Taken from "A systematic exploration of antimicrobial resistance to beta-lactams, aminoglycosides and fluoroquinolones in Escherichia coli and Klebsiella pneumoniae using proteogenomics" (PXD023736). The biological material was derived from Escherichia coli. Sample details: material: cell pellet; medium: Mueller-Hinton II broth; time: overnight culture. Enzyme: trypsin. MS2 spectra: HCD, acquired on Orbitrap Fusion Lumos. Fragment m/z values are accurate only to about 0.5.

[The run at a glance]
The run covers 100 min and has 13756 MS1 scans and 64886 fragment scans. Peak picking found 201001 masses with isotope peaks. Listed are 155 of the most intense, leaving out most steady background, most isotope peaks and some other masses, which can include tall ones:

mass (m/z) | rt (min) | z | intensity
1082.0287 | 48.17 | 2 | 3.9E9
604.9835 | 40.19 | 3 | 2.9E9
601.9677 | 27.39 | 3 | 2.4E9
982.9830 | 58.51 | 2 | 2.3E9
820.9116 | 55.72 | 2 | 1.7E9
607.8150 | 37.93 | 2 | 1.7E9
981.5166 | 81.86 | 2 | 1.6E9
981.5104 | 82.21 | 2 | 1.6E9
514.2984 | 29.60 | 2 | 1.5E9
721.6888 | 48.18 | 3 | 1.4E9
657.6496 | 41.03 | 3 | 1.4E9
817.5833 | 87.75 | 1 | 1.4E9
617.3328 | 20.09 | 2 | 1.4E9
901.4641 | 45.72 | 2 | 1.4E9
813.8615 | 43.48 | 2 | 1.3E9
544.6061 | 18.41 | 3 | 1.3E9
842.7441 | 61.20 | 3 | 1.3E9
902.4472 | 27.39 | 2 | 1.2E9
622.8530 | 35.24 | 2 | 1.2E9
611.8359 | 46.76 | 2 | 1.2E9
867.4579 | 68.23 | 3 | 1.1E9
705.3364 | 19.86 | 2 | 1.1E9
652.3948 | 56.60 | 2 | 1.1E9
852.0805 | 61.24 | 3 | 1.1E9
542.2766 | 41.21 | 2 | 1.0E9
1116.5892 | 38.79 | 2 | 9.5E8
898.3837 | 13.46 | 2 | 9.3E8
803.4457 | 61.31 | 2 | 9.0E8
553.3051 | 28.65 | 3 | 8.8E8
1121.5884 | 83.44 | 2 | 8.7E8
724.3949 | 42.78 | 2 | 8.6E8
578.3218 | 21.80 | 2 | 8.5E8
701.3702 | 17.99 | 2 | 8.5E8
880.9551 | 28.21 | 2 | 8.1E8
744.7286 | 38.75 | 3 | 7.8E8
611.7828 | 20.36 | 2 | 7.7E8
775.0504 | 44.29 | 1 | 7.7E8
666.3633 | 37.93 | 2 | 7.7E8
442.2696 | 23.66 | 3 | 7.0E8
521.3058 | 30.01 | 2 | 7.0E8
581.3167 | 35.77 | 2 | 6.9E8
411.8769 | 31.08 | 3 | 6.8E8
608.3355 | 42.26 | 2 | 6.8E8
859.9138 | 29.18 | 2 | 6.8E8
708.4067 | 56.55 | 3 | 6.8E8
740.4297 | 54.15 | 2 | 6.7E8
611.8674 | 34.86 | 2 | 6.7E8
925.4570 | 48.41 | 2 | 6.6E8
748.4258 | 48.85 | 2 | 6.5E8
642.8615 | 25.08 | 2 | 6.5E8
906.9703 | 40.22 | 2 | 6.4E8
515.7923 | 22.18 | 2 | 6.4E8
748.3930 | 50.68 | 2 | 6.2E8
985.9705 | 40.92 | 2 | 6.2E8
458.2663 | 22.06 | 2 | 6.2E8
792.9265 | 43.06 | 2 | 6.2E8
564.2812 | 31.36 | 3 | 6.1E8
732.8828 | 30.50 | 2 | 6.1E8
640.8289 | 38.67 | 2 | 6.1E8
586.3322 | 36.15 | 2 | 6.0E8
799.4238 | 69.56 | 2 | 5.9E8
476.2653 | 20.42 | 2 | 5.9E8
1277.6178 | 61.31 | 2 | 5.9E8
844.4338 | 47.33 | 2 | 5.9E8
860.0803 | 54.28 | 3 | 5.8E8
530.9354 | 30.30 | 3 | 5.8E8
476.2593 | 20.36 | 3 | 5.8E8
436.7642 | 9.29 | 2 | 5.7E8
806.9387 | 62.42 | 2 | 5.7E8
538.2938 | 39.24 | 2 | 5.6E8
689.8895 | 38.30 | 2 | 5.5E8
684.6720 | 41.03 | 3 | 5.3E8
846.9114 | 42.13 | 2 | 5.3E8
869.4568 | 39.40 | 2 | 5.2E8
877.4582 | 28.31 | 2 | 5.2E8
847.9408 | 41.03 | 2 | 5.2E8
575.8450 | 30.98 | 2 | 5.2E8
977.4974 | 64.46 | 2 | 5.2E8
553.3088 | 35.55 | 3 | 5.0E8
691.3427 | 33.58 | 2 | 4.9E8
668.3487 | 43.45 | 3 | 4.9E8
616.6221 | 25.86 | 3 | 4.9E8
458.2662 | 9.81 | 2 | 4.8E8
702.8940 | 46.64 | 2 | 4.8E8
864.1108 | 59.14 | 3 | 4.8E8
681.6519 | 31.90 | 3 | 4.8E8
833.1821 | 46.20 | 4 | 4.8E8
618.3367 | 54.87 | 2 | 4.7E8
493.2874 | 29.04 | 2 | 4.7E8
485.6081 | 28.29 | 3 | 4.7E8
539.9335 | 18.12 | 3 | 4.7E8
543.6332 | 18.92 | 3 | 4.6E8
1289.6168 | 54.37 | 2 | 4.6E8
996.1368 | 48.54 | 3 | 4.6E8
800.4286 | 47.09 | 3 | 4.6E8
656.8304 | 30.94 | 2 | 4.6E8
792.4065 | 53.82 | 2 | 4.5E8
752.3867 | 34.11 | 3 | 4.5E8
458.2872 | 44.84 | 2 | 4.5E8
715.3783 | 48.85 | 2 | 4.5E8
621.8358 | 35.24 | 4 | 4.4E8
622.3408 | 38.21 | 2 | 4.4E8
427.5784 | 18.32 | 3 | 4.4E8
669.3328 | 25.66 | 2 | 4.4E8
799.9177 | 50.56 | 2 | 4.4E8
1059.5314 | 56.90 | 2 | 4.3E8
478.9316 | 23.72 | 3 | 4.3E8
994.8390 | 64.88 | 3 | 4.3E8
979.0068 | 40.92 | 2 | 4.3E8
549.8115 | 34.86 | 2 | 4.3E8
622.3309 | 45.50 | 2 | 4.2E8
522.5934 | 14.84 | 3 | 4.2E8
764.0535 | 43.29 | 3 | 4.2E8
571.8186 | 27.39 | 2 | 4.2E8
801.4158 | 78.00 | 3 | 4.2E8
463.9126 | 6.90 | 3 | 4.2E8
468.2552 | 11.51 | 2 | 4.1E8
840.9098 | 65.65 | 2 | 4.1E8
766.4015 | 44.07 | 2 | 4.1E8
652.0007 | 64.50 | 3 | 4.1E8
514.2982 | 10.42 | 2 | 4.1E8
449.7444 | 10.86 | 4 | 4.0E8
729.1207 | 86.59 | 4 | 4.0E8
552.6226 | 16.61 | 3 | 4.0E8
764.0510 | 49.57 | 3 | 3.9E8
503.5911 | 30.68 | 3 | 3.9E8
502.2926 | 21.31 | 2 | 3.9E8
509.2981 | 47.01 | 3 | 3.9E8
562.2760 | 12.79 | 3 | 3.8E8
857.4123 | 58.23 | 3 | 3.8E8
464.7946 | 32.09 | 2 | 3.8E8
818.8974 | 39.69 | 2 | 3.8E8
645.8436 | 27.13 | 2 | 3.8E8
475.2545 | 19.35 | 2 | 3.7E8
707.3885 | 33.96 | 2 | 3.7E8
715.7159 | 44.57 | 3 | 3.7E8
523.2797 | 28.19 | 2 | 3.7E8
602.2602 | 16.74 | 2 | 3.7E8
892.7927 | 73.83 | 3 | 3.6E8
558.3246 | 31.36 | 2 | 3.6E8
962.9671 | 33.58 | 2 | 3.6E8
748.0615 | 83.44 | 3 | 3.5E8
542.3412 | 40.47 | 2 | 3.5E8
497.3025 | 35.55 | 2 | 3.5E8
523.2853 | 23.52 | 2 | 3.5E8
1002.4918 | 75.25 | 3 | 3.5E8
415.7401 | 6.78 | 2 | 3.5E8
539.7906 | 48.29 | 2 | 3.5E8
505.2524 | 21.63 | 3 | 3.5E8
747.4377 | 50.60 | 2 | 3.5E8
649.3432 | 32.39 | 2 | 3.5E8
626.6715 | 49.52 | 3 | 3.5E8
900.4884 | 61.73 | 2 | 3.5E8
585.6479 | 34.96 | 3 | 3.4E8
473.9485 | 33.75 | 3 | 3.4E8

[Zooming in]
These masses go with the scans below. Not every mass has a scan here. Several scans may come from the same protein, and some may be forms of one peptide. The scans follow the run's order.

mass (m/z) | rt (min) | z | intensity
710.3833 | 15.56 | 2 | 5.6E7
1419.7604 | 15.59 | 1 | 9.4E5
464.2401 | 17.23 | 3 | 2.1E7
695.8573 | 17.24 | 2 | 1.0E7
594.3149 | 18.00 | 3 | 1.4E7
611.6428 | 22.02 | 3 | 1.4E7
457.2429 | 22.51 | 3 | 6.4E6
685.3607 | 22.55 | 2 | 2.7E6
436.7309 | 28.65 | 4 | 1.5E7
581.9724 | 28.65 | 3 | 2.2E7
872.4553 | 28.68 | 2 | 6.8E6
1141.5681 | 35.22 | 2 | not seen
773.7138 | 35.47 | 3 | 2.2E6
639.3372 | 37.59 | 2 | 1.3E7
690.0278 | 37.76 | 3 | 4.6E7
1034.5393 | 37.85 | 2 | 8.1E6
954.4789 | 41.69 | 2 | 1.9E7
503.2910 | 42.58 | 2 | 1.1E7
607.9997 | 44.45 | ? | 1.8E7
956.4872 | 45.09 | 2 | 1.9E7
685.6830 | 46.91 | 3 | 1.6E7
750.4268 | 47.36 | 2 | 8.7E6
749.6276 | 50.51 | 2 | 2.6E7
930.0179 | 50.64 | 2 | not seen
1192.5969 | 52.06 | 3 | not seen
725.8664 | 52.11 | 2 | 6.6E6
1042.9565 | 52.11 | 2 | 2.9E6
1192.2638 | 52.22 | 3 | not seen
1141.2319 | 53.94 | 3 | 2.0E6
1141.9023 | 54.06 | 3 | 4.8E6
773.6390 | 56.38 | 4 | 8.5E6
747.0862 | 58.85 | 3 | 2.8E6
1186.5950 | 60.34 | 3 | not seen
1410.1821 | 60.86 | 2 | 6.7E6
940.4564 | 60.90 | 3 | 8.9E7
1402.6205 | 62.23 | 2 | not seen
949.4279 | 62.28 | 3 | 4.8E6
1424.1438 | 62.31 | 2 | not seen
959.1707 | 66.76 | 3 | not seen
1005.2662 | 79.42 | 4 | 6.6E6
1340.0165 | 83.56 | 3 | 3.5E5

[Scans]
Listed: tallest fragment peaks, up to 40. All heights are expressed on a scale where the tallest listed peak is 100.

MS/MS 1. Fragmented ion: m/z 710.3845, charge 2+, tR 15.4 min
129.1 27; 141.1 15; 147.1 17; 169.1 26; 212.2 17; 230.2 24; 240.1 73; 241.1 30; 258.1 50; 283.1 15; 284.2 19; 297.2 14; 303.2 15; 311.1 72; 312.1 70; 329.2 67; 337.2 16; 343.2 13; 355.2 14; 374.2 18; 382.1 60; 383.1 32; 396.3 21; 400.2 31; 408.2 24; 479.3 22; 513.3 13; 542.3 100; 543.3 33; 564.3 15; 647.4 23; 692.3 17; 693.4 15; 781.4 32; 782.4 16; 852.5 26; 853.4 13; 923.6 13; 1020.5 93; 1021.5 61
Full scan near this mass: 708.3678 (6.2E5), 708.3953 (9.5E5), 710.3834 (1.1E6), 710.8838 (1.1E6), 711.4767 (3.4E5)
Assignment: QEAAPAAAPAPAAGVK (prob. 99%)
Annotated peaks: 147.1 is y1; 303.2 is y3; 374.2 is y4; 542.3 is y6; 781.4 is y9; 852.5 is y10; 923.6 is y11; 1020.5 is y12; 258.1 is b2; 329.2 is b3; 400.2 is b4; 129.1 is y1-H2O; 240.1 is b2-H2O; 311.1 is b3-H2O; 382.1 is b4-H2O; 479.3 is b5-H2O; 692.3 is b8-H2O; 230.2 is a2; 543.3 is y6 M+1; 782.4 is y9 M+1; 853.4 is y10 M+1; 1021.5 is y12 M+1

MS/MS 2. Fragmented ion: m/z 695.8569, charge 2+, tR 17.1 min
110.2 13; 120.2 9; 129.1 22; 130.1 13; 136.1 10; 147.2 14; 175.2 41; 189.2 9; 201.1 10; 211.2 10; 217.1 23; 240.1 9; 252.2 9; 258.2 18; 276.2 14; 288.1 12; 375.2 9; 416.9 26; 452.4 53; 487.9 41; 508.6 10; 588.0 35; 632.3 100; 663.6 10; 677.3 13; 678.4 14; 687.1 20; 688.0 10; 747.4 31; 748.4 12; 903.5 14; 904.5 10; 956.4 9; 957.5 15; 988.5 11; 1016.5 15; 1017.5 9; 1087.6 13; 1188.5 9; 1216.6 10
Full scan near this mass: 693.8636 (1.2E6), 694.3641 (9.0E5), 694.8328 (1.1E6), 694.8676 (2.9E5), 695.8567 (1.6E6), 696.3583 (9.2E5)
Assignment: SEAEARPTNFIR (prob. 99%)
Annotated peaks: 175.2 is y1; 747.4 is y6; 903.5 is y7; 452.4 is y7++; 588.0 is y10++; 217.1 is b2; 956.4 is b9; 1216.6 is b11; 632.3 is y5-H2O; 957.5 is y8-NH3; 189.2 is a2; 1188.5 is a11; 288.1 is y2 or b3; 487.9 is y8++ or b5; 687.1 is precursor-H2O++; 120.2 is immonium F; 748.4 is y6 M+1; 904.5 is y7 M+1

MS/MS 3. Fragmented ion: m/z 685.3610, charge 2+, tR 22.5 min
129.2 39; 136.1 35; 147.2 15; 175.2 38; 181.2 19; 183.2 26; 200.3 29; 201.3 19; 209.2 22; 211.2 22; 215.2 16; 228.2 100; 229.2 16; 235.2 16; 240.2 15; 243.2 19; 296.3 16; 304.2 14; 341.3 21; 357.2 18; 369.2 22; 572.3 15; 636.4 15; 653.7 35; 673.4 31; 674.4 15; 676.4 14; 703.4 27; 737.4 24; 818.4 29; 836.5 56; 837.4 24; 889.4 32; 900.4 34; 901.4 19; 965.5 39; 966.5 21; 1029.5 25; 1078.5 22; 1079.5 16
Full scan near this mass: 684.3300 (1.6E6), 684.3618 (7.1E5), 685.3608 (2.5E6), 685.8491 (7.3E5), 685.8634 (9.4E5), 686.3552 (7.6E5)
Assignment: LNLEYTVM(+15.99)SKR (prob. 99%)
Annotated peaks: 175.2 is y1; 636.4 is y5; 737.4 is y6; 369.2 is y6++; 900.4 is y7; 1029.5 is y8; 228.2 is b2; 341.3 is b3; 211.2 is b2-NH3; 200.3 is a2; 676.4 is precursor-H2O++; 136.1 is immonium Y; 901.4 is y7 M+1

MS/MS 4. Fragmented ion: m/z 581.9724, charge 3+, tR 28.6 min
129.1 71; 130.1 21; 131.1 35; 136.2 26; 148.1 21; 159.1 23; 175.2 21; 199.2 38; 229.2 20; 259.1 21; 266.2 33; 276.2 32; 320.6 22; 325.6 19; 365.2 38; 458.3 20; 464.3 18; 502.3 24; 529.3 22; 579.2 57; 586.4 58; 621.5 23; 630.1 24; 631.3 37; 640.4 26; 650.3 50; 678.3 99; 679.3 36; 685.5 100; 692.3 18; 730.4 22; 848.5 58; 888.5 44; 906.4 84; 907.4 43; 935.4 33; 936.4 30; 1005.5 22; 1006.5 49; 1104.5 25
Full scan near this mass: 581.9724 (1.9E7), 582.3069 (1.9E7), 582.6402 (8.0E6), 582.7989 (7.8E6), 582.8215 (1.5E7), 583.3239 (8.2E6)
Assignment: YRDGSVIDVVHQVKE (prob. 99%)
Annotated peaks: 148.1 is y1; 276.2 is y2; 640.4 is y5; 320.6 is y5++; 579.2 is b5; 678.3 is b6; 906.4 is b8; 1005.5 is b9; 1104.5 is b10; 621.5 is b11++; 685.5 is b12++; 259.1 is y2-NH3; 888.5 is b8-H2O; 464.3 is a4; 679.3 is b6 M+1; 907.4 is b8 M+1

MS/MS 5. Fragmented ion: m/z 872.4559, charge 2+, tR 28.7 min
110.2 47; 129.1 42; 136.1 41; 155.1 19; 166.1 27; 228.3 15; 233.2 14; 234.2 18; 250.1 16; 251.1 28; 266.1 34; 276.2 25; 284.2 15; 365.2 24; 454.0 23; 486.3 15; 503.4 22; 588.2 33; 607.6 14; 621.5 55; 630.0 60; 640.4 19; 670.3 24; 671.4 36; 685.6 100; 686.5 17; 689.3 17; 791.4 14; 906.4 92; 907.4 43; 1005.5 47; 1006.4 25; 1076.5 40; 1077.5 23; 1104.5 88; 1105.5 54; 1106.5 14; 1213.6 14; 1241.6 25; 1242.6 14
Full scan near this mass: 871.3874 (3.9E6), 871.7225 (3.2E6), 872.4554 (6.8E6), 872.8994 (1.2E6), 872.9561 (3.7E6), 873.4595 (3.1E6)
Same neutral mass as scan 4, at another charge and at about the same time. Recurring here: scan 4's b8, b9, b10, b11++, b12++, y2 and y5.
Assignment: YRDGSVIDVVHQVKE (prob. 99%)
Annotated peaks: 276.2 is y2; 640.4 is y5; 791.4 is b7; 906.4 is b8; 454.0 is b8++; 1005.5 is b9; 1104.5 is b10; 1241.6 is b11; 621.5 is b11++; 685.6 is b12++; 486.3 is y4-NH3; 503.4 is y4 or b9++; 110.2 is immonium H; 907.4 is b8 M+1; 1006.4 is b9 M+1; 1105.5 is b10 M+1; 1242.6 is b11 M+1

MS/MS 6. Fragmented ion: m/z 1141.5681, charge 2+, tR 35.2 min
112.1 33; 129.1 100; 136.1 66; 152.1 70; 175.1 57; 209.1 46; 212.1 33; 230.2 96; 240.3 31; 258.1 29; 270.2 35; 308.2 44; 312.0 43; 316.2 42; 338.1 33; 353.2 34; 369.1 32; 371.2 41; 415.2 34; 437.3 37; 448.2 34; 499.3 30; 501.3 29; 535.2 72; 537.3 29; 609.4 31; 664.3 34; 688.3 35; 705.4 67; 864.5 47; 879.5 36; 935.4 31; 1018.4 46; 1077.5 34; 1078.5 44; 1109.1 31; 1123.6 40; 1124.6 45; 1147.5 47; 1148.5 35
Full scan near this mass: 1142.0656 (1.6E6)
Assignment: IGVTKQDNTIEM(+15.99)ASLESC(+57.02)IR picked at isotope +1 (prob. 90%)
Annotated peaks: 175.1 is y1; 448.2 is y3; 535.2 is y4; 664.3 is y5; 864.5 is y7; 935.4 is y8; 270.2 is b3; 371.2 is b4; 499.3 is b5; 353.2 is b4-H2O; 609.4 is b6-H2O

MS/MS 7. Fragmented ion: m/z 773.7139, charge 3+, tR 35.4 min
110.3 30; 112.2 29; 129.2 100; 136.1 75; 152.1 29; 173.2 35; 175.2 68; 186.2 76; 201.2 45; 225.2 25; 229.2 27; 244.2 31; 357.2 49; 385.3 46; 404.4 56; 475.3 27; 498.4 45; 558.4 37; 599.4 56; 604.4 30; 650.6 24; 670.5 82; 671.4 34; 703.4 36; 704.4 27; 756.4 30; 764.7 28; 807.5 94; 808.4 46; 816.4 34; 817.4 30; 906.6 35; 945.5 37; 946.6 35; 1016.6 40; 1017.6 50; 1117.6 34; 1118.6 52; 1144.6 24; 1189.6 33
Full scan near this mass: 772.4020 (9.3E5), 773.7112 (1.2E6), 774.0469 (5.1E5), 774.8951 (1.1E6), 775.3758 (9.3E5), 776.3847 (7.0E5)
Assignment: AEGKSEFAEN(+0.98)DAYVHATPLIR (prob. 60%); AEGKSEFAENDAYVHATPLIR picked at isotope +1 (prob. 20%); another sequence or form (prob. 20%)
Annotated peaks for the leading candidate: 175.2 is y1; 498.4 is y4; 599.4 is y5; 670.5 is y6; 807.5 is y7; 404.4 is y7++; 906.6 is y8; 475.3 is b9++; 1016.6 is b19++; 173.2 is a2; 201.2 is b2 or y3++; 110.3 is immonium H; 136.1 is immonium Y; 671.4 is y6 M+1; 808.4 is y7 M+1

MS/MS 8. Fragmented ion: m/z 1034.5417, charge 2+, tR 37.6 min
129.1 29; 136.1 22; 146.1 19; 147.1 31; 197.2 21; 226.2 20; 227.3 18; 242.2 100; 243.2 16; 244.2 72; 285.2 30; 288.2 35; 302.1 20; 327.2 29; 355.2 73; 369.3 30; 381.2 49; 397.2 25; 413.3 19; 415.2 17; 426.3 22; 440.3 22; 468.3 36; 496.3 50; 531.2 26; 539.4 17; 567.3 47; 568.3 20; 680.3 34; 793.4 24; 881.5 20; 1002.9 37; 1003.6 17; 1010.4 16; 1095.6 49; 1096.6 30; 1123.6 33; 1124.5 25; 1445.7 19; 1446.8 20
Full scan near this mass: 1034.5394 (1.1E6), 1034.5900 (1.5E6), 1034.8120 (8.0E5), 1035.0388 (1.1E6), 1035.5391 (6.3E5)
Assignment: RAEAAPAATGGGIPGM(+15.99)LPW(+3.99)PK (prob. 35%); another sequence or form (prob. 65%)
Annotated peaks: 147.1 is y1; 244.2 is y2; 531.2 is y4; 1010.4 is b12; 1123.6 is b13; 226.2 is y2-H2O; 129.1 is a1 or y1-H2O; 1124.5 is b13 M+1

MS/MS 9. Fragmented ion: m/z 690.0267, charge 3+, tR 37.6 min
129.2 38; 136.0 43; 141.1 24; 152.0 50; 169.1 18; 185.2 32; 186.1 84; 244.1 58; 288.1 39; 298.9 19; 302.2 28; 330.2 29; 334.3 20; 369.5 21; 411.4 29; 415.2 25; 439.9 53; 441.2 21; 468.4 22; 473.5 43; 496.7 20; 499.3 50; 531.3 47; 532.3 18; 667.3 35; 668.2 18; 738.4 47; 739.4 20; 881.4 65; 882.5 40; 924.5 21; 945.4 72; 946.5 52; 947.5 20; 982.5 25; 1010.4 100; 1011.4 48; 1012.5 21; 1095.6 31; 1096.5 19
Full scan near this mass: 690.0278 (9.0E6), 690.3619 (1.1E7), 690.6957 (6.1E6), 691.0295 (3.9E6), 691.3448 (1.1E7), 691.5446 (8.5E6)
Assignment: RAEAAPAATGGGIPGM(+15.99)LPW(+3.99)PK (prob. 40%); another sequence or form (prob. 60%)
Annotated peaks: 244.1 is y2; 531.3 is y4; 945.4 is y8; 473.5 is y8++; 499.3 is b5; 298.9 is b6++; 667.3 is b7; 334.3 is b7++; 738.4 is b8; 1010.4 is b12; 439.9 is b10-H2O++; 468.4 is b11-H2O++; 496.7 is b12-H2O++; 982.5 is a12; 129.2 is a1 or y1-H2O; 532.3 is y4 M+1; 668.2 is b7 M+1; 739.4 is b8 M+1; 946.5 is y8 M+1; 1011.4 is b12 M+1

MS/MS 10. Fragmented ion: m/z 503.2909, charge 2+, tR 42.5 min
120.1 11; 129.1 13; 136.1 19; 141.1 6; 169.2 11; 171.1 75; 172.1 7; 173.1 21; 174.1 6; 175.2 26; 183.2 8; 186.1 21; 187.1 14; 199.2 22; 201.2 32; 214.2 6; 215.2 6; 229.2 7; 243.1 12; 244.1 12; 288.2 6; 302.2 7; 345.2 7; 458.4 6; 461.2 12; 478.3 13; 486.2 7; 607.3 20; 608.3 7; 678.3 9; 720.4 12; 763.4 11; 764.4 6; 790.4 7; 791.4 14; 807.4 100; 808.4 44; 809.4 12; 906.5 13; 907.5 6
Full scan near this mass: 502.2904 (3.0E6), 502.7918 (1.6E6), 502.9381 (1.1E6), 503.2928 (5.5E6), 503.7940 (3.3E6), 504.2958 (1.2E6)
Assignment: VVSIEW(+3.99)LR (prob. 90%)
Annotated peaks: 175.2 is y1; 288.2 is y2; 478.3 is y3; 607.3 is y4; 720.4 is y5; 807.4 is y6; 906.5 is y7; 199.2 is b2; 461.2 is y3-NH3; 790.4 is y6-NH3; 171.1 is a2; 608.3 is y4 M+1; 808.4 is y6 M+1; 907.5 is y7 M+1

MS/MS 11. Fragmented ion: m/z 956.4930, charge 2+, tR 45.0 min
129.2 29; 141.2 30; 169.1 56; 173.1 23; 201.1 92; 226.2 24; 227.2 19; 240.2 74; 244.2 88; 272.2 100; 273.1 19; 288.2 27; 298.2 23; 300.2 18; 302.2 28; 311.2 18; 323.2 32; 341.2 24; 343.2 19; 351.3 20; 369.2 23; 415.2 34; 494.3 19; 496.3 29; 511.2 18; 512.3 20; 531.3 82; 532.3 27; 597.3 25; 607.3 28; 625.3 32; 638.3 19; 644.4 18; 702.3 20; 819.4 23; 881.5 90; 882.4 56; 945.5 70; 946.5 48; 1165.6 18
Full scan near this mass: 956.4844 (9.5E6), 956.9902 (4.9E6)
Assignment: AEAAPAATGGGIPGM(+15.99)LPW(+3.99)PK (prob. 40%); another sequence or form (prob. 60%)
Annotated peaks: 531.3 is y4; 644.4 is y5; 945.5 is y8; 201.1 is b2; 272.2 is b3; 343.2 is b4; 511.2 is b6; 129.2 is y1-H2O; 226.2 is y2-H2O; 494.3 is b6-NH3; 173.1 is a2; 244.2 is y2 or a3; 532.3 is y4 M+1; 946.5 is y8 M+1

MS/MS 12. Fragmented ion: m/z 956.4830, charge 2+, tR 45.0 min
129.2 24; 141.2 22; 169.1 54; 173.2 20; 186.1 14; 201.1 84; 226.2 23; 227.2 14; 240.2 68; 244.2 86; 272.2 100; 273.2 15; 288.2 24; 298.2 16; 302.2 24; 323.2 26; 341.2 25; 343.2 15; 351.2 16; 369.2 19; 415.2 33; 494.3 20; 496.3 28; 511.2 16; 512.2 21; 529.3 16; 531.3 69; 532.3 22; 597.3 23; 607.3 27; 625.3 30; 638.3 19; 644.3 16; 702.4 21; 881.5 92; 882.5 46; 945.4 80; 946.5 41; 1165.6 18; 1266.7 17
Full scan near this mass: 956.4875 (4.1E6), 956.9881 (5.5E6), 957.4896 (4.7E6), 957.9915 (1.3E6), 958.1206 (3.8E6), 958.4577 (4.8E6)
Assignment: AEAAPAATGGGIPGM(+15.99)LPW(+3.99)PK (prob. 40%); another sequence or form (prob. 60%)
Annotated peaks: 244.2 is y2; 531.3 is y4; 644.3 is y5; 945.4 is y8; 201.1 is b2; 272.2 is b3; 343.2 is b4; 511.2 is b6; 226.2 is y2-H2O; 494.3 is b6-NH3; 173.2 is a2; 532.3 is y4 M+1; 946.5 is y8 M+1

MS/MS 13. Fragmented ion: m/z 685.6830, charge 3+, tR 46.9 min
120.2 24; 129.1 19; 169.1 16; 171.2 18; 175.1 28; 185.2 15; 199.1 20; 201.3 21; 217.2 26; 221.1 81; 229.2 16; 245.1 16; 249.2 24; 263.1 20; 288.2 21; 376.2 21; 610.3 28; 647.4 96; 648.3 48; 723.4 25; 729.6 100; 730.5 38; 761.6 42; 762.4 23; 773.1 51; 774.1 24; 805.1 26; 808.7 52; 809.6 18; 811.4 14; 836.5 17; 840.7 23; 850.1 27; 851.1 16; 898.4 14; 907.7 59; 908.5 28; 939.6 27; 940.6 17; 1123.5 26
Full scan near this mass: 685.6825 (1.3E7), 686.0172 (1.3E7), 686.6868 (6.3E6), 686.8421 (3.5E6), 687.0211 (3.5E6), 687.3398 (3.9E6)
Assignment: IDM(+15.99)ASPFIVM(+15.99)RDPVLYR (prob. 99%)
Annotated peaks: 175.1 is y1; 647.4 is y5; 761.6 is y12++; 805.1 is y13++; 840.7 is y14++; 229.2 is b2; 376.2 is b3; 201.3 is a2; 120.2 is immonium F; 648.3 is y5 M+1

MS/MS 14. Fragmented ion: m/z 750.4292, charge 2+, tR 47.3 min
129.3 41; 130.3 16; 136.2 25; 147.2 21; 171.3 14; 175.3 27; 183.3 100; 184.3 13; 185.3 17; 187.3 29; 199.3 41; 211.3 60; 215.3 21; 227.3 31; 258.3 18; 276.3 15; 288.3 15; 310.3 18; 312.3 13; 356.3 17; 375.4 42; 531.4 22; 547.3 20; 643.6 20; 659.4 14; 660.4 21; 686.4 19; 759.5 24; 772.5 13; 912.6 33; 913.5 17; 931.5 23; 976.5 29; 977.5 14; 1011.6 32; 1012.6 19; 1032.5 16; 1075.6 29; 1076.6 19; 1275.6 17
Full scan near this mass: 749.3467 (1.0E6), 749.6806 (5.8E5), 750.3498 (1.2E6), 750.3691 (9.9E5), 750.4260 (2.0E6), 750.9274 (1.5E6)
Assignment: ITPIVGM(+15.99)LQGVVEK (prob. 99%)
Annotated peaks: 147.2 is y1; 276.3 is y2; 375.4 is y3; 531.4 is y5; 659.4 is y6; 772.5 is y7; 976.5 is y9; 1075.6 is y10; 643.6 is y12++; 215.3 is b2; 312.3 is b3; 129.3 is y1-H2O; 258.3 is y2-H2O; 187.3 is a2; 977.5 is y9 M+1; 1076.6 is y10 M+1

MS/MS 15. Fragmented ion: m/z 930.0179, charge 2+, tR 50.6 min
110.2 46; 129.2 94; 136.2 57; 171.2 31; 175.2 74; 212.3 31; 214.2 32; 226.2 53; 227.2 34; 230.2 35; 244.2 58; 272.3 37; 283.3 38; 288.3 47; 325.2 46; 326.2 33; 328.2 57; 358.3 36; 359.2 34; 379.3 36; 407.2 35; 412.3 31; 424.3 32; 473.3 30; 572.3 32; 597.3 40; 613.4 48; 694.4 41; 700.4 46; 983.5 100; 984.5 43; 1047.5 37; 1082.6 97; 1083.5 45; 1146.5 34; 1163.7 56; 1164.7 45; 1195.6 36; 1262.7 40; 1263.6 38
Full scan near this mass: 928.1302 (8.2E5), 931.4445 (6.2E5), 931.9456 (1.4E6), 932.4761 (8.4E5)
Assignment: GVIHW(+3.99)VSAAHALPVEIR (prob. 40%); another sequence or form (prob. 60%)
Annotated peaks: 175.2 is y1; 288.3 is y2; 613.4 is y5; 1163.7 is y11; 1262.7 is y12; 407.2 is b4; 597.3 is b5; 129.2 is a2; 379.3 is a4; 110.2 is immonium H; 1164.7 is y11 M+1; 1263.6 is y12 M+1

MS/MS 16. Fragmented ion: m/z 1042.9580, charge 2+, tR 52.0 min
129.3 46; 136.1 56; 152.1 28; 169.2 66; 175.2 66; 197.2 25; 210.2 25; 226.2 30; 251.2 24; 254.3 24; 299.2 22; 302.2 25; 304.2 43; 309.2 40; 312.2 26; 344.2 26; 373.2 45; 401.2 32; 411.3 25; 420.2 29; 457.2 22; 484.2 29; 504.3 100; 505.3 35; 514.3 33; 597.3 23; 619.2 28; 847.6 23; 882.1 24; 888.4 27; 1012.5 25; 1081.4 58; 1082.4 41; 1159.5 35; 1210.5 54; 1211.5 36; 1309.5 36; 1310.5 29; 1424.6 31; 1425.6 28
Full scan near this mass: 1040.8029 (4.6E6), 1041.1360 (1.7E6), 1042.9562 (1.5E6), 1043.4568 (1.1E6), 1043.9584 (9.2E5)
Assignment: M(+15.99)GPVM(+15.99)LDVEGYELDAEER (prob. 99%)
Annotated peaks: 175.2 is y1; 304.2 is y2; 504.3 is y4; 619.2 is y5; 1081.4 is y9; 1210.5 is y10; 1309.5 is y11; 1424.6 is y12; 302.2 is b3; 401.2 is b4; 373.2 is a4; 136.1 is immonium Y; 505.3 is y4 M+1; 1082.4 is y9 M+1; 1211.5 is y10 M+1; 1310.5 is y11 M+1; 1425.6 is y12 M+1

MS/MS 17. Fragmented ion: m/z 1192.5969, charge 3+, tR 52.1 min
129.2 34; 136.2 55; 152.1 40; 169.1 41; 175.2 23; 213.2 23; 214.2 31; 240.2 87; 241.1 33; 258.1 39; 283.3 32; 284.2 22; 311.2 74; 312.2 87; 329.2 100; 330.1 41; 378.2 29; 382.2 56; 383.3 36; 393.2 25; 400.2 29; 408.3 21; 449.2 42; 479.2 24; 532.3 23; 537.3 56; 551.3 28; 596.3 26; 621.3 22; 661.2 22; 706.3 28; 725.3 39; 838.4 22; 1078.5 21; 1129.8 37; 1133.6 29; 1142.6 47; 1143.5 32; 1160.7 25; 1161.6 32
Assignment: QEAAPAAAPAPAAGVKEVN(+0.98)VPDIGGDEVEVTEVM(+15.99)VK (prob. 45%); QEAAPAAAPAPAAGVKEVNVPDIGGDEVEVTEVM(+15.99)VK picked at isotope +1 (prob. 15%); another sequence or form (prob. 40%)
Annotated peaks for the leading candidate: 393.2 is y3; 621.3 is y5; 258.1 is b2; 329.2 is b3; 400.2 is b4; 1142.6 is b25++; 129.2 is y1-H2O; 1160.7 is y10-H2O; 382.2 is b4-H2O; 479.2 is b5-H2O; 551.3 is b6-NH3; 311.2 is y5++ or b3-H2O

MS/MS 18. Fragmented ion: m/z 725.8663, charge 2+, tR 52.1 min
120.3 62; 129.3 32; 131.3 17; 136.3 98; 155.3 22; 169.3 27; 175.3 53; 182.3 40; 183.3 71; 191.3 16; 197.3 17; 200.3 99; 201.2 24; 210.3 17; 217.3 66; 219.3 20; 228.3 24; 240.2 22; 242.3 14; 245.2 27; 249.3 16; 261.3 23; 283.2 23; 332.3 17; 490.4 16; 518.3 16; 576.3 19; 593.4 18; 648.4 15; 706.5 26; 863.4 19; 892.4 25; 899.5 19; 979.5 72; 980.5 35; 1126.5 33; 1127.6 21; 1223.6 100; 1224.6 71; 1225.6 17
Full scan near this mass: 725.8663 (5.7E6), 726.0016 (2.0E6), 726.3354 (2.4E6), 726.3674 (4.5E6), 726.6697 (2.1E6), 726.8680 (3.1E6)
Assignment: QVPFSGEIW(+3.99)IDR (prob. 85%); another sequence or form (prob. 15%)
Annotated peaks: 175.3 is y1; 593.4 is y4; 706.5 is y5; 892.4 is y7; 979.5 is y8; 490.4 is y8++; 1126.5 is y9; 1223.6 is y10; 228.3 is b2; 576.3 is y4-NH3; 210.3 is b2-H2O; 200.3 is a2; 120.3 is immonium F; 980.5 is y8 M+1; 1127.6 is y9 M+1; 1224.6 is y10 M+1

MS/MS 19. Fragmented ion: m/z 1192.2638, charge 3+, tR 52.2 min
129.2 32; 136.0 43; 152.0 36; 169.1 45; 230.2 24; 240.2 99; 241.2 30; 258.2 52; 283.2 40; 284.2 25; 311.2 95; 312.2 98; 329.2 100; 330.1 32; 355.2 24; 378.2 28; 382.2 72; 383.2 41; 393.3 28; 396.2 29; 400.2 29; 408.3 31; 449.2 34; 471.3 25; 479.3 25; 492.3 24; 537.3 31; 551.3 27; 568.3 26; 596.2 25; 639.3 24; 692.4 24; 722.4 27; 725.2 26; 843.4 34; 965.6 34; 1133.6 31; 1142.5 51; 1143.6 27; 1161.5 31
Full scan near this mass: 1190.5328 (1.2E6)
Relative to scan 1, the neutral mass is about 2155.02 Da heavier. Recurring here: scan 1's b2, b3 and b4.
Assignment: QEAAPAAAPAPAAGVKEVNVPDIGGDEVEVTEVM(+15.99)VK (prob. 90%)
Annotated peaks: 393.3 is y3; 492.3 is y4; 722.4 is y6; 258.2 is b2; 329.2 is b3; 400.2 is b4; 568.3 is b6; 639.3 is b7; 129.2 is y1-H2O; 382.2 is b4-H2O; 479.3 is b5-H2O; 551.3 is b6-NH3; 692.4 is b8-H2O; 230.2 is a2; 311.2 is y5++ or b3-H2O

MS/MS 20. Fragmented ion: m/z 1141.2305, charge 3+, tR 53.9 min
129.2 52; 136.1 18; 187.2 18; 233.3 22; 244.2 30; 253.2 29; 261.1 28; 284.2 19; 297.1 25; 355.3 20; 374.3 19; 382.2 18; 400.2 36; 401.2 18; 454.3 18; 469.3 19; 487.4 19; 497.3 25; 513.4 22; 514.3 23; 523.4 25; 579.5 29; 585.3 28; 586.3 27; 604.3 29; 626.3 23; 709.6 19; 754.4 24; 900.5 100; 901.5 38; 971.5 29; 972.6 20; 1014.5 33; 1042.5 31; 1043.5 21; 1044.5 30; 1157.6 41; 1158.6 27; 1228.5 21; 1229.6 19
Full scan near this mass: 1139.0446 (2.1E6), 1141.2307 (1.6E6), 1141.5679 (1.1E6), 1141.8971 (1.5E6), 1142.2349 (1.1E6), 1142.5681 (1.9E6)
Assignment: VSVGDKTQTGALIM(+15.99)IFDSADGAADAAPAQAEEKK (prob. 90%)
Annotated peaks: 604.3 is y5; 900.5 is y8; 971.5 is y9; 1042.5 is y10; 1228.5 is y12; 187.2 is b2; 487.4 is b10++; 1044.5 is b11; 709.6 is b14++; 579.5 is b12++ or y11++; 1157.6 is y11 or b12; 901.5 is y8 M+1; 972.6 is y9 M+1; 1043.5 is y10 M+1; 1229.6 is y12 M+1

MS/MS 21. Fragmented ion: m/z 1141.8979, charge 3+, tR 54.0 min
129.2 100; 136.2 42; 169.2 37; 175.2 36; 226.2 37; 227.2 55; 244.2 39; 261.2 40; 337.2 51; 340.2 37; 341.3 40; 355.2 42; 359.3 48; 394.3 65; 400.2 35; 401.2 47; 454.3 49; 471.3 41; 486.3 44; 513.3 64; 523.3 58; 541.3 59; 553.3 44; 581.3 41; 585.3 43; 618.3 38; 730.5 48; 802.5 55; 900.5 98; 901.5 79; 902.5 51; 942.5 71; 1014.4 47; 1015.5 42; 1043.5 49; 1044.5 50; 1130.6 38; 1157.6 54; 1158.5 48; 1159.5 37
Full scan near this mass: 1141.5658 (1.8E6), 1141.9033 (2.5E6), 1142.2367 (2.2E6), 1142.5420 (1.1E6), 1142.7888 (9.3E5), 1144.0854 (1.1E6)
Assignment: VSVGDKTQTGALIM(+15.99)IFDSADGAADAAPAQ(+0.98)AEEKK picked at isotope +1 (prob. 45%); VSVGDKTQTGALIM(+15.99)IFDSADGAADAAPAQAEEKK picked at isotope +2 (prob. 10%); another sequence or form (prob. 45%)
Annotated peaks for the leading candidate: 901.5 is y8; 1043.5 is y10; 1158.5 is y11; 1044.5 is b11; 1157.6 is b12; 902.5 is y8 M+1; 1159.5 is y11 M+1

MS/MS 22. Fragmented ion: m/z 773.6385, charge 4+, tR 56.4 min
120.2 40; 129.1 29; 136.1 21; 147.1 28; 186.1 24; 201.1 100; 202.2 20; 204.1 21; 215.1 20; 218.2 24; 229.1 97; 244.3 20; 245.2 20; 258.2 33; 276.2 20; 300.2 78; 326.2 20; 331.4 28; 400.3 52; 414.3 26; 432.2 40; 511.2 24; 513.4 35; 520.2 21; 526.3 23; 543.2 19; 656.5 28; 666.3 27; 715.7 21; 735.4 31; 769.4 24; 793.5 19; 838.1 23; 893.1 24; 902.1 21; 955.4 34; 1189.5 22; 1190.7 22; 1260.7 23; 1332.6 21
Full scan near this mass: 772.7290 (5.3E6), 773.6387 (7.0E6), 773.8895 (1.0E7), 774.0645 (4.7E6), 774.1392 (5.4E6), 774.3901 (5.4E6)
Assignment: no reliable match

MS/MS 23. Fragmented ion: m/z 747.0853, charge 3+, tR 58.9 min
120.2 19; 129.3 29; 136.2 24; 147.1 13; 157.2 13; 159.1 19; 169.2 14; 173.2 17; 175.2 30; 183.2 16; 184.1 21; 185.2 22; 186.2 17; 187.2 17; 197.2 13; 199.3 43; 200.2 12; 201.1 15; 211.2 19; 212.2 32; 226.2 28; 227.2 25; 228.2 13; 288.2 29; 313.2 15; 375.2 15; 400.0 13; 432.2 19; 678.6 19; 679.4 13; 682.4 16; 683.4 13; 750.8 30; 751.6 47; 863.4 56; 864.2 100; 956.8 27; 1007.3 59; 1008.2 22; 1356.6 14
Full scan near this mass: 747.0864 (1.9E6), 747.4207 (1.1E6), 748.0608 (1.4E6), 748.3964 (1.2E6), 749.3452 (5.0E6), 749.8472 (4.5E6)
Assignment: LLTGEPQPIEFTDRVVAVVR (prob. 90%)
Annotated peaks: 175.2 is y1; 400.0 is y7++; 750.8 is y13++; 863.4 is y15++; 956.8 is y17++; 1007.3 is y18++; 157.2 is y1-H2O; 199.3 is a2; 120.2 is immonium F

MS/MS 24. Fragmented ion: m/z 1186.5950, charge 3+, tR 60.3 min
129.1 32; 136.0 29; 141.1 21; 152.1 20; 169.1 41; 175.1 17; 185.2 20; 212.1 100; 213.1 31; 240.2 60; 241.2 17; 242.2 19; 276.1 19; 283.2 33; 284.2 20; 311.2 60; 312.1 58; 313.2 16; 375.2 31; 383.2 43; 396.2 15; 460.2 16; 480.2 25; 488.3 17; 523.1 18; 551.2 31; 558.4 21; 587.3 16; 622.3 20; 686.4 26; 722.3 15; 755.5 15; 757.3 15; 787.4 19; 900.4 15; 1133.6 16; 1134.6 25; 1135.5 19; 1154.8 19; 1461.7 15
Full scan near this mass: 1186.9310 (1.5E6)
Relative to scan 19, this peptide measures about 17.01 Da lighter. The peaks in common include scan 19's y6. Shifted by that mass: scan 19's b4 to 383.2, b6 to 551.2, b7 to 622.3.
Assignment: (-17.03)-QEAAPAAAPAPAAGVKEVNVPDIGGDEVEVTEVM(+15.99)VK (prob. 90%)
Annotated peaks: 311.2 is y5++; 722.3 is y6; 383.2 is b4; 480.2 is b5; 551.2 is b6; 276.1 is b6++; 622.3 is b7; 757.3 is b17++; 1133.6 is b25++; 129.1 is y1-H2O; 375.2 is y3-H2O

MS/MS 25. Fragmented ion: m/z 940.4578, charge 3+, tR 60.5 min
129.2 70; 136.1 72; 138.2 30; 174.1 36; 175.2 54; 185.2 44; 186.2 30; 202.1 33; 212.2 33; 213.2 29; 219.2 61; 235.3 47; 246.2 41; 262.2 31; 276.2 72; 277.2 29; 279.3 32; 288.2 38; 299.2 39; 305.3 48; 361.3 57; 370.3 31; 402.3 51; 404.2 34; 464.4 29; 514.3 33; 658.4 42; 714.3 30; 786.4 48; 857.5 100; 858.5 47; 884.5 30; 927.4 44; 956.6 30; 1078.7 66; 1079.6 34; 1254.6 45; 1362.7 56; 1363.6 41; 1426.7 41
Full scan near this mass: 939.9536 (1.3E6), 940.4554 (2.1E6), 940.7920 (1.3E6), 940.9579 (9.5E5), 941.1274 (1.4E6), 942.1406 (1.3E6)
Assignment: ASYTM(+15.99)EFLKYDEAPSNVAQAVIEAR (prob. 90%)
Annotated peaks: 175.2 is y1; 246.2 is y2; 658.4 is y6; 786.4 is y7; 857.5 is y8; 956.6 is y9; 1254.6 is y12; 136.1 is immonium Y; 858.5 is y8 M+1

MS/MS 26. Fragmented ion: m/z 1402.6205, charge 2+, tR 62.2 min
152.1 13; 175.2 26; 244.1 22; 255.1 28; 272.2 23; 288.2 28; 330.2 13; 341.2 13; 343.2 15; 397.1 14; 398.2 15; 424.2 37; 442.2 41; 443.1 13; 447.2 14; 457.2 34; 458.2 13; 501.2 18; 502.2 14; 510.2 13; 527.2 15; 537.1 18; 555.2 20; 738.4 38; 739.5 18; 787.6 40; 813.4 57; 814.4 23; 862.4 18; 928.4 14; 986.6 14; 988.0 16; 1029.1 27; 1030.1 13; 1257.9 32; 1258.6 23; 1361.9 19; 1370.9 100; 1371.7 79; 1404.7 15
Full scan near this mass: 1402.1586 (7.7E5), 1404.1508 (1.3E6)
Assignment: (-17.03)-QDNTIEM(+15.99)ASLESC(+57.02)IREDLNENAPR (prob. 90%)
Annotated peaks: 175.2 is y1; 272.2 is y2; 343.2 is y3; 457.2 is y4; 813.4 is y7; 928.4 is y8; 787.6 is y13++; 341.2 is b3; 442.2 is b4; 555.2 is b5; 255.1 is y2-NH3; 424.2 is b4-H2O; 537.1 is b5-H2O; 527.2 is a5; 443.1 is b4 M+1; 458.2 is y4 M+1; 814.4 is y7 M+1

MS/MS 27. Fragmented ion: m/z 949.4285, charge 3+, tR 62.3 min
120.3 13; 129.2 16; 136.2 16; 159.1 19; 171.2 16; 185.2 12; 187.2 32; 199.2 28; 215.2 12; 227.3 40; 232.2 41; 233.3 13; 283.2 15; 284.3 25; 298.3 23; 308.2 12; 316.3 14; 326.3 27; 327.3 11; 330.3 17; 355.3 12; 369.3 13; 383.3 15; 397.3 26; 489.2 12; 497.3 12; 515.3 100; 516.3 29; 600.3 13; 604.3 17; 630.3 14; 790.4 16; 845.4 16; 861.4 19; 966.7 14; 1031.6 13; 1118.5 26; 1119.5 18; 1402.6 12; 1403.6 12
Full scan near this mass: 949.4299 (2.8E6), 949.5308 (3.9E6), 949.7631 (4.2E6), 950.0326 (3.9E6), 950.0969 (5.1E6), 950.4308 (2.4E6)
Assignment: DAEGNITTIFC(+57.02)TYDADTLSKDPADGR (prob. 90%)
Annotated peaks: 232.2 is y2; 515.3 is y5; 630.3 is y6; 845.4 is y8; 966.7 is y17++; 187.2 is b2; 316.3 is b3; 600.3 is b6; 215.2 is y2-NH3; 330.3 is y3-NH3; 497.3 is y5-H2O; 298.3 is b3-H2O; 355.3 is b4-H2O; 159.1 is a2; 120.3 is immonium F; 136.2 is immonium Y; 516.3 is y5 M+1

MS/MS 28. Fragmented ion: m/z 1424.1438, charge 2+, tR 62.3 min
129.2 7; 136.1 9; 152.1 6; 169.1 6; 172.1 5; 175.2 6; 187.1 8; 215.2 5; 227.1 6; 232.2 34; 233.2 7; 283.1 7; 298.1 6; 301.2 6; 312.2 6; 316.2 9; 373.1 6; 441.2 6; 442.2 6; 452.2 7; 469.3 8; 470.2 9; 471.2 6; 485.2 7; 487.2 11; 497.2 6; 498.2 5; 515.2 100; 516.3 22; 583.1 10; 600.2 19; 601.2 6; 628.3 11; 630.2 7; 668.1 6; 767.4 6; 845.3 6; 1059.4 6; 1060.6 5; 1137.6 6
Assignment: DAEGNITTIFC(+57.02)TYDADTLSKDPADGR picked at isotope +1 (prob. 90%)
Annotated peaks: 175.2 is y1; 232.2 is y2; 515.2 is y5; 630.2 is y6; 845.3 is y8; 1059.4 is y10; 187.1 is b2; 316.2 is b3; 373.1 is b4; 487.2 is b5; 600.2 is b6; 215.2 is y2-NH3; 497.2 is y5-H2O; 169.1 is b2-H2O; 298.1 is b3-H2O; 469.3 is b5-H2O; 470.2 is b5-NH3; 583.1 is b6-NH3; 136.1 is immonium Y; 516.3 is y5 M+1; 601.2 is b6 M+1

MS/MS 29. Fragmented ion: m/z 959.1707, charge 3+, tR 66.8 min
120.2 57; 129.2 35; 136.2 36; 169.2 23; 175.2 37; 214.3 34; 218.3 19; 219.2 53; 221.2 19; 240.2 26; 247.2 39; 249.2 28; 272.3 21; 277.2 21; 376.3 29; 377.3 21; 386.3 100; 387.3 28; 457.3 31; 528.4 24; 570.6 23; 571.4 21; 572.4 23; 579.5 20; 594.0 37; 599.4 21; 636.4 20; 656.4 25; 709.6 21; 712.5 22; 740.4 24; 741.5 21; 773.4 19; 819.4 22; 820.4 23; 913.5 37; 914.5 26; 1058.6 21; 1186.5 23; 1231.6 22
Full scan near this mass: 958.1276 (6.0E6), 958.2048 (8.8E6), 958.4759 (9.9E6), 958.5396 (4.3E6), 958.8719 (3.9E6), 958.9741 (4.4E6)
Assignment: VNVGDKVSTGSLIM(+15.99)VFEVAGEAGAAAPAAK (prob. 90%)
Annotated peaks: 218.3 is y2; 386.3 is y4; 457.3 is y5; 528.4 is y6; 599.4 is y7; 656.4 is y8; 913.5 is y11; 214.3 is b2; 712.5 is b7; 579.5 is b12++; 709.6 is b14++; 272.3 is y3-NH3; 120.2 is immonium F; 387.3 is y4 M+1; 914.5 is y11 M+1

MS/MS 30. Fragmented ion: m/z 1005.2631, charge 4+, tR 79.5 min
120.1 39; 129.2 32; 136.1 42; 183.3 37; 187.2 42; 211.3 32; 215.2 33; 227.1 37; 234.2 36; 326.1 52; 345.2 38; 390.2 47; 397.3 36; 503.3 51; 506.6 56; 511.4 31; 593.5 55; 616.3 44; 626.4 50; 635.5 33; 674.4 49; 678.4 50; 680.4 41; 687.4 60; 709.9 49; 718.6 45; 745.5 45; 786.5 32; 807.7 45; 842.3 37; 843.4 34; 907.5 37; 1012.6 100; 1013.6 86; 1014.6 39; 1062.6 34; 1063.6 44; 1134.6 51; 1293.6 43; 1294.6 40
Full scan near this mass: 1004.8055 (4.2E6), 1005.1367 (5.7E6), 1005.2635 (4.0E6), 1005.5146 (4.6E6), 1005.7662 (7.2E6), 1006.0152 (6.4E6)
Assignment: LTAGEM(+15.99)QGGC(+57.02)FTISSIGGLGTTHFAPIVN(+0.98)APEVAILGVSK (prob. 30%); LTAGEM(+15.99)QGGC(+57.02)FTISSIGGLGTTHFAPIVNAPEVAILGVSK picked at isotope +1 (prob. 15%); another sequence or form (prob. 55%)
Annotated peaks for the leading candidate: 234.2 is y2; 390.2 is y4; 503.3 is y5; 616.3 is y6; 687.4 is y7; 786.5 is y8; 1012.6 is y10; 215.2 is b2; 187.2 is a2; 120.1 is immonium F

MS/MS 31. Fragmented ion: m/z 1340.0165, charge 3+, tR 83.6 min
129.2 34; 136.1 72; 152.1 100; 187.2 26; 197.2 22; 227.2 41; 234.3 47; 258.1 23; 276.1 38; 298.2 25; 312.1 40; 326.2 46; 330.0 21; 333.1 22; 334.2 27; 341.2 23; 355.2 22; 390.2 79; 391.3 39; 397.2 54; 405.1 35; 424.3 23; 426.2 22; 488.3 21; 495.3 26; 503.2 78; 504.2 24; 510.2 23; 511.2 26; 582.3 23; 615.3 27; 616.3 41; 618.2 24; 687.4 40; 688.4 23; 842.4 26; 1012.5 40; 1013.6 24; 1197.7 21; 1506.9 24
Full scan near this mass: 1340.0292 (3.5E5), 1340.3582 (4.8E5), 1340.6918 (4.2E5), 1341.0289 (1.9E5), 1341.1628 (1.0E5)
Assignment: LTAGEM(+15.99)QGGC(+57.02)FTISSIGGLGTTHFAPIVNAPEVAILGVSK picked at isotope +1 (prob. 40%); LTAGEM(+15.99)Q(+0.98)GGC(+57.02)FTISSIGGLGTTHFAPIVNAPEVAILGVSK (prob. 10%); another sequence or form (prob. 50%)
Annotated peaks for the leading candidate: 234.3 is y2; 333.1 is y3; 390.2 is y4; 503.2 is y5; 616.3 is y6; 687.4 is y7; 1012.5 is y10; 1197.7 is y12; 1506.9 is y15; 511.2 is b10++; 129.2 is y1-H2O; 187.2 is a2; 258.1 is a3; 504.2 is y5 M+1; 1013.6 is y10 M+1

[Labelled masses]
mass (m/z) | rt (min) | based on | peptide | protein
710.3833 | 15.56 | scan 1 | QEAAPAAAPAPAAGVK | aceF
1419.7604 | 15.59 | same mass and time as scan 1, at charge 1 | QEAAPAAAPAPAAGVK | aceF
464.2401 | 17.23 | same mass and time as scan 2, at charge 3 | SEAEARPTNFIR | glnS
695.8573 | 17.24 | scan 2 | SEAEARPTNFIR | glnS
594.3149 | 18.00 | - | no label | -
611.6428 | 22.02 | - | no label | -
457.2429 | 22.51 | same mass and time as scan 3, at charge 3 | LNLEYTVM(+15.99)SKR | glnS
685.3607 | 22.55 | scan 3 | LNLEYTVM(+15.99)SKR | glnS
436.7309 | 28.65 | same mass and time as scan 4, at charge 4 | YRDGSVIDVVHQVKE | citF
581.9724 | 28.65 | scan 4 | YRDGSVIDVVHQVKE | citF
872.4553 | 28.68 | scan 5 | YRDGSVIDVVHQVKE | citF
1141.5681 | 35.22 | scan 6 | IGVTKQDNTIEM(+15.99)ASLESC(+57.02)IR picked at isotope +1 | glnS
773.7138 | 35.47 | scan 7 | AEGKSEFAEN(+0.98)DAYVHATPLIR (uncertain) | aceF, if the peptide is right
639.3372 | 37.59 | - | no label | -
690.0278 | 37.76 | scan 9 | RAEAAPAATGGGIPGM(+15.99)LPW(+3.99)PK (only a guess) | aceF, if the peptide is right
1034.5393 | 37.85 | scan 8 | RAEAAPAATGGGIPGM(+15.99)LPW(+3.99)PK (only a guess) | aceF, if the peptide is right
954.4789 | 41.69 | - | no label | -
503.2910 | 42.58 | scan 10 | VVSIEW(+3.99)LR | citF
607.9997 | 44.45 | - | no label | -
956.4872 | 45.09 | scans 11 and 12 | AEAAPAATGGGIPGM(+15.99)LPW(+3.99)PK (only a guess) | aceF, if the peptide is right
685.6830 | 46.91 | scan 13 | IDM(+15.99)ASPFIVM(+15.99)RDPVLYR | glnS
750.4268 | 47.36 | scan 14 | ITPIVGM(+15.99)LQGVVEK | rlmM
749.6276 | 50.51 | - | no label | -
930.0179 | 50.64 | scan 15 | GVIHW(+3.99)VSAAHALPVEIR (only a guess) | glnS, if the peptide is right
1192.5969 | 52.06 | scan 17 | QEAAPAAAPAPAAGVKEVN(+0.98)VPDIGGDEVEVTEVM(+15.99)VK (only a guess) | aceF, if the peptide is right
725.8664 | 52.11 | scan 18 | QVPFSGEIW(+3.99)IDR | glnS
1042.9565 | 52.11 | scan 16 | M(+15.99)GPVM(+15.99)LDVEGYELDAEER | nagZ
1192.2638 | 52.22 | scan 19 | QEAAPAAAPAPAAGVKEVNVPDIGGDEVEVTEVM(+15.99)VK | aceF
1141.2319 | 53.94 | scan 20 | VSVGDKTQTGALIM(+15.99)IFDSADGAADAAPAQAEEKK | aceF
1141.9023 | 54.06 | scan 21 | VSVGDKTQTGALIM(+15.99)IFDSADGAADAAPAQ(+0.98)AEEKK picked at isotope +1 (only a guess) | aceF, if the peptide is right
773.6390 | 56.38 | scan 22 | no label | -
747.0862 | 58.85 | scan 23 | LLTGEPQPIEFTDRVVAVVR | citF
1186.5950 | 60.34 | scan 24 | (-17.03)-QEAAPAAAPAPAAGVKEVNVPDIGGDEVEVTEVM(+15.99)VK | aceF
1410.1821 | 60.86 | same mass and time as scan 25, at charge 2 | ASYTM(+15.99)EFLKYDEAPSNVAQAVIEAR | fusA
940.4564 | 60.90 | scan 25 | ASYTM(+15.99)EFLKYDEAPSNVAQAVIEAR | fusA
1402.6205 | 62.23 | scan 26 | (-17.03)-QDNTIEM(+15.99)ASLESC(+57.02)IREDLNENAPR | glnS
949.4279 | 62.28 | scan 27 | DAEGNITTIFC(+57.02)TYDADTLSKDPADGR | glnS
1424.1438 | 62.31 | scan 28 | DAEGNITTIFC(+57.02)TYDADTLSKDPADGR picked at isotope +1 | glnS
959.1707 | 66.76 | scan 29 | VNVGDKVSTGSLIM(+15.99)VFEVAGEAGAAAPAAK | aceF
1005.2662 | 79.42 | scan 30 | LTAGEM(+15.99)QGGC(+57.02)FTISSIGGLGTTHFAPIVN(+0.98)APEVAILGVSK (only a guess) | aceF, if the peptide is right
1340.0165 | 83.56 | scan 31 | LTAGEM(+15.99)QGGC(+57.02)FTISSIGGLGTTHFAPIVNAPEVAILGVSK picked at isotope +1 (only a guess) | aceF, if the peptide is right

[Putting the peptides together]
- Scans 1, 19, 20, 24 and 29: 4 peptides of Dihydrolipoyllysine-residue acetyltransferase component of pyruvate dehydrogenase complex (aceF, P06959). These scans cover residues 59-92 and 162-227 of its 630 residues. Scans 7, 8, 9, 11, 12, 17, 21, 30 and 31 may belong here too.
- Scans 2, 3, 6, 13, 18, 26, 27 and 28: 7 peptides of Glutamine--tRNA ligase (glnS, Q8X9H8). These scans cover residues 2-13, 177-193, 262-272, 314-342, 379-390 and 426-451 of its 554 residues. Scan 15 may belong here too.
- Scans 4, 5, 10 and 23: 3 peptides of Citrate lyase alpha chain (citF, P75726). These scans cover residues 464-471 and 476-510 of its 510 residues.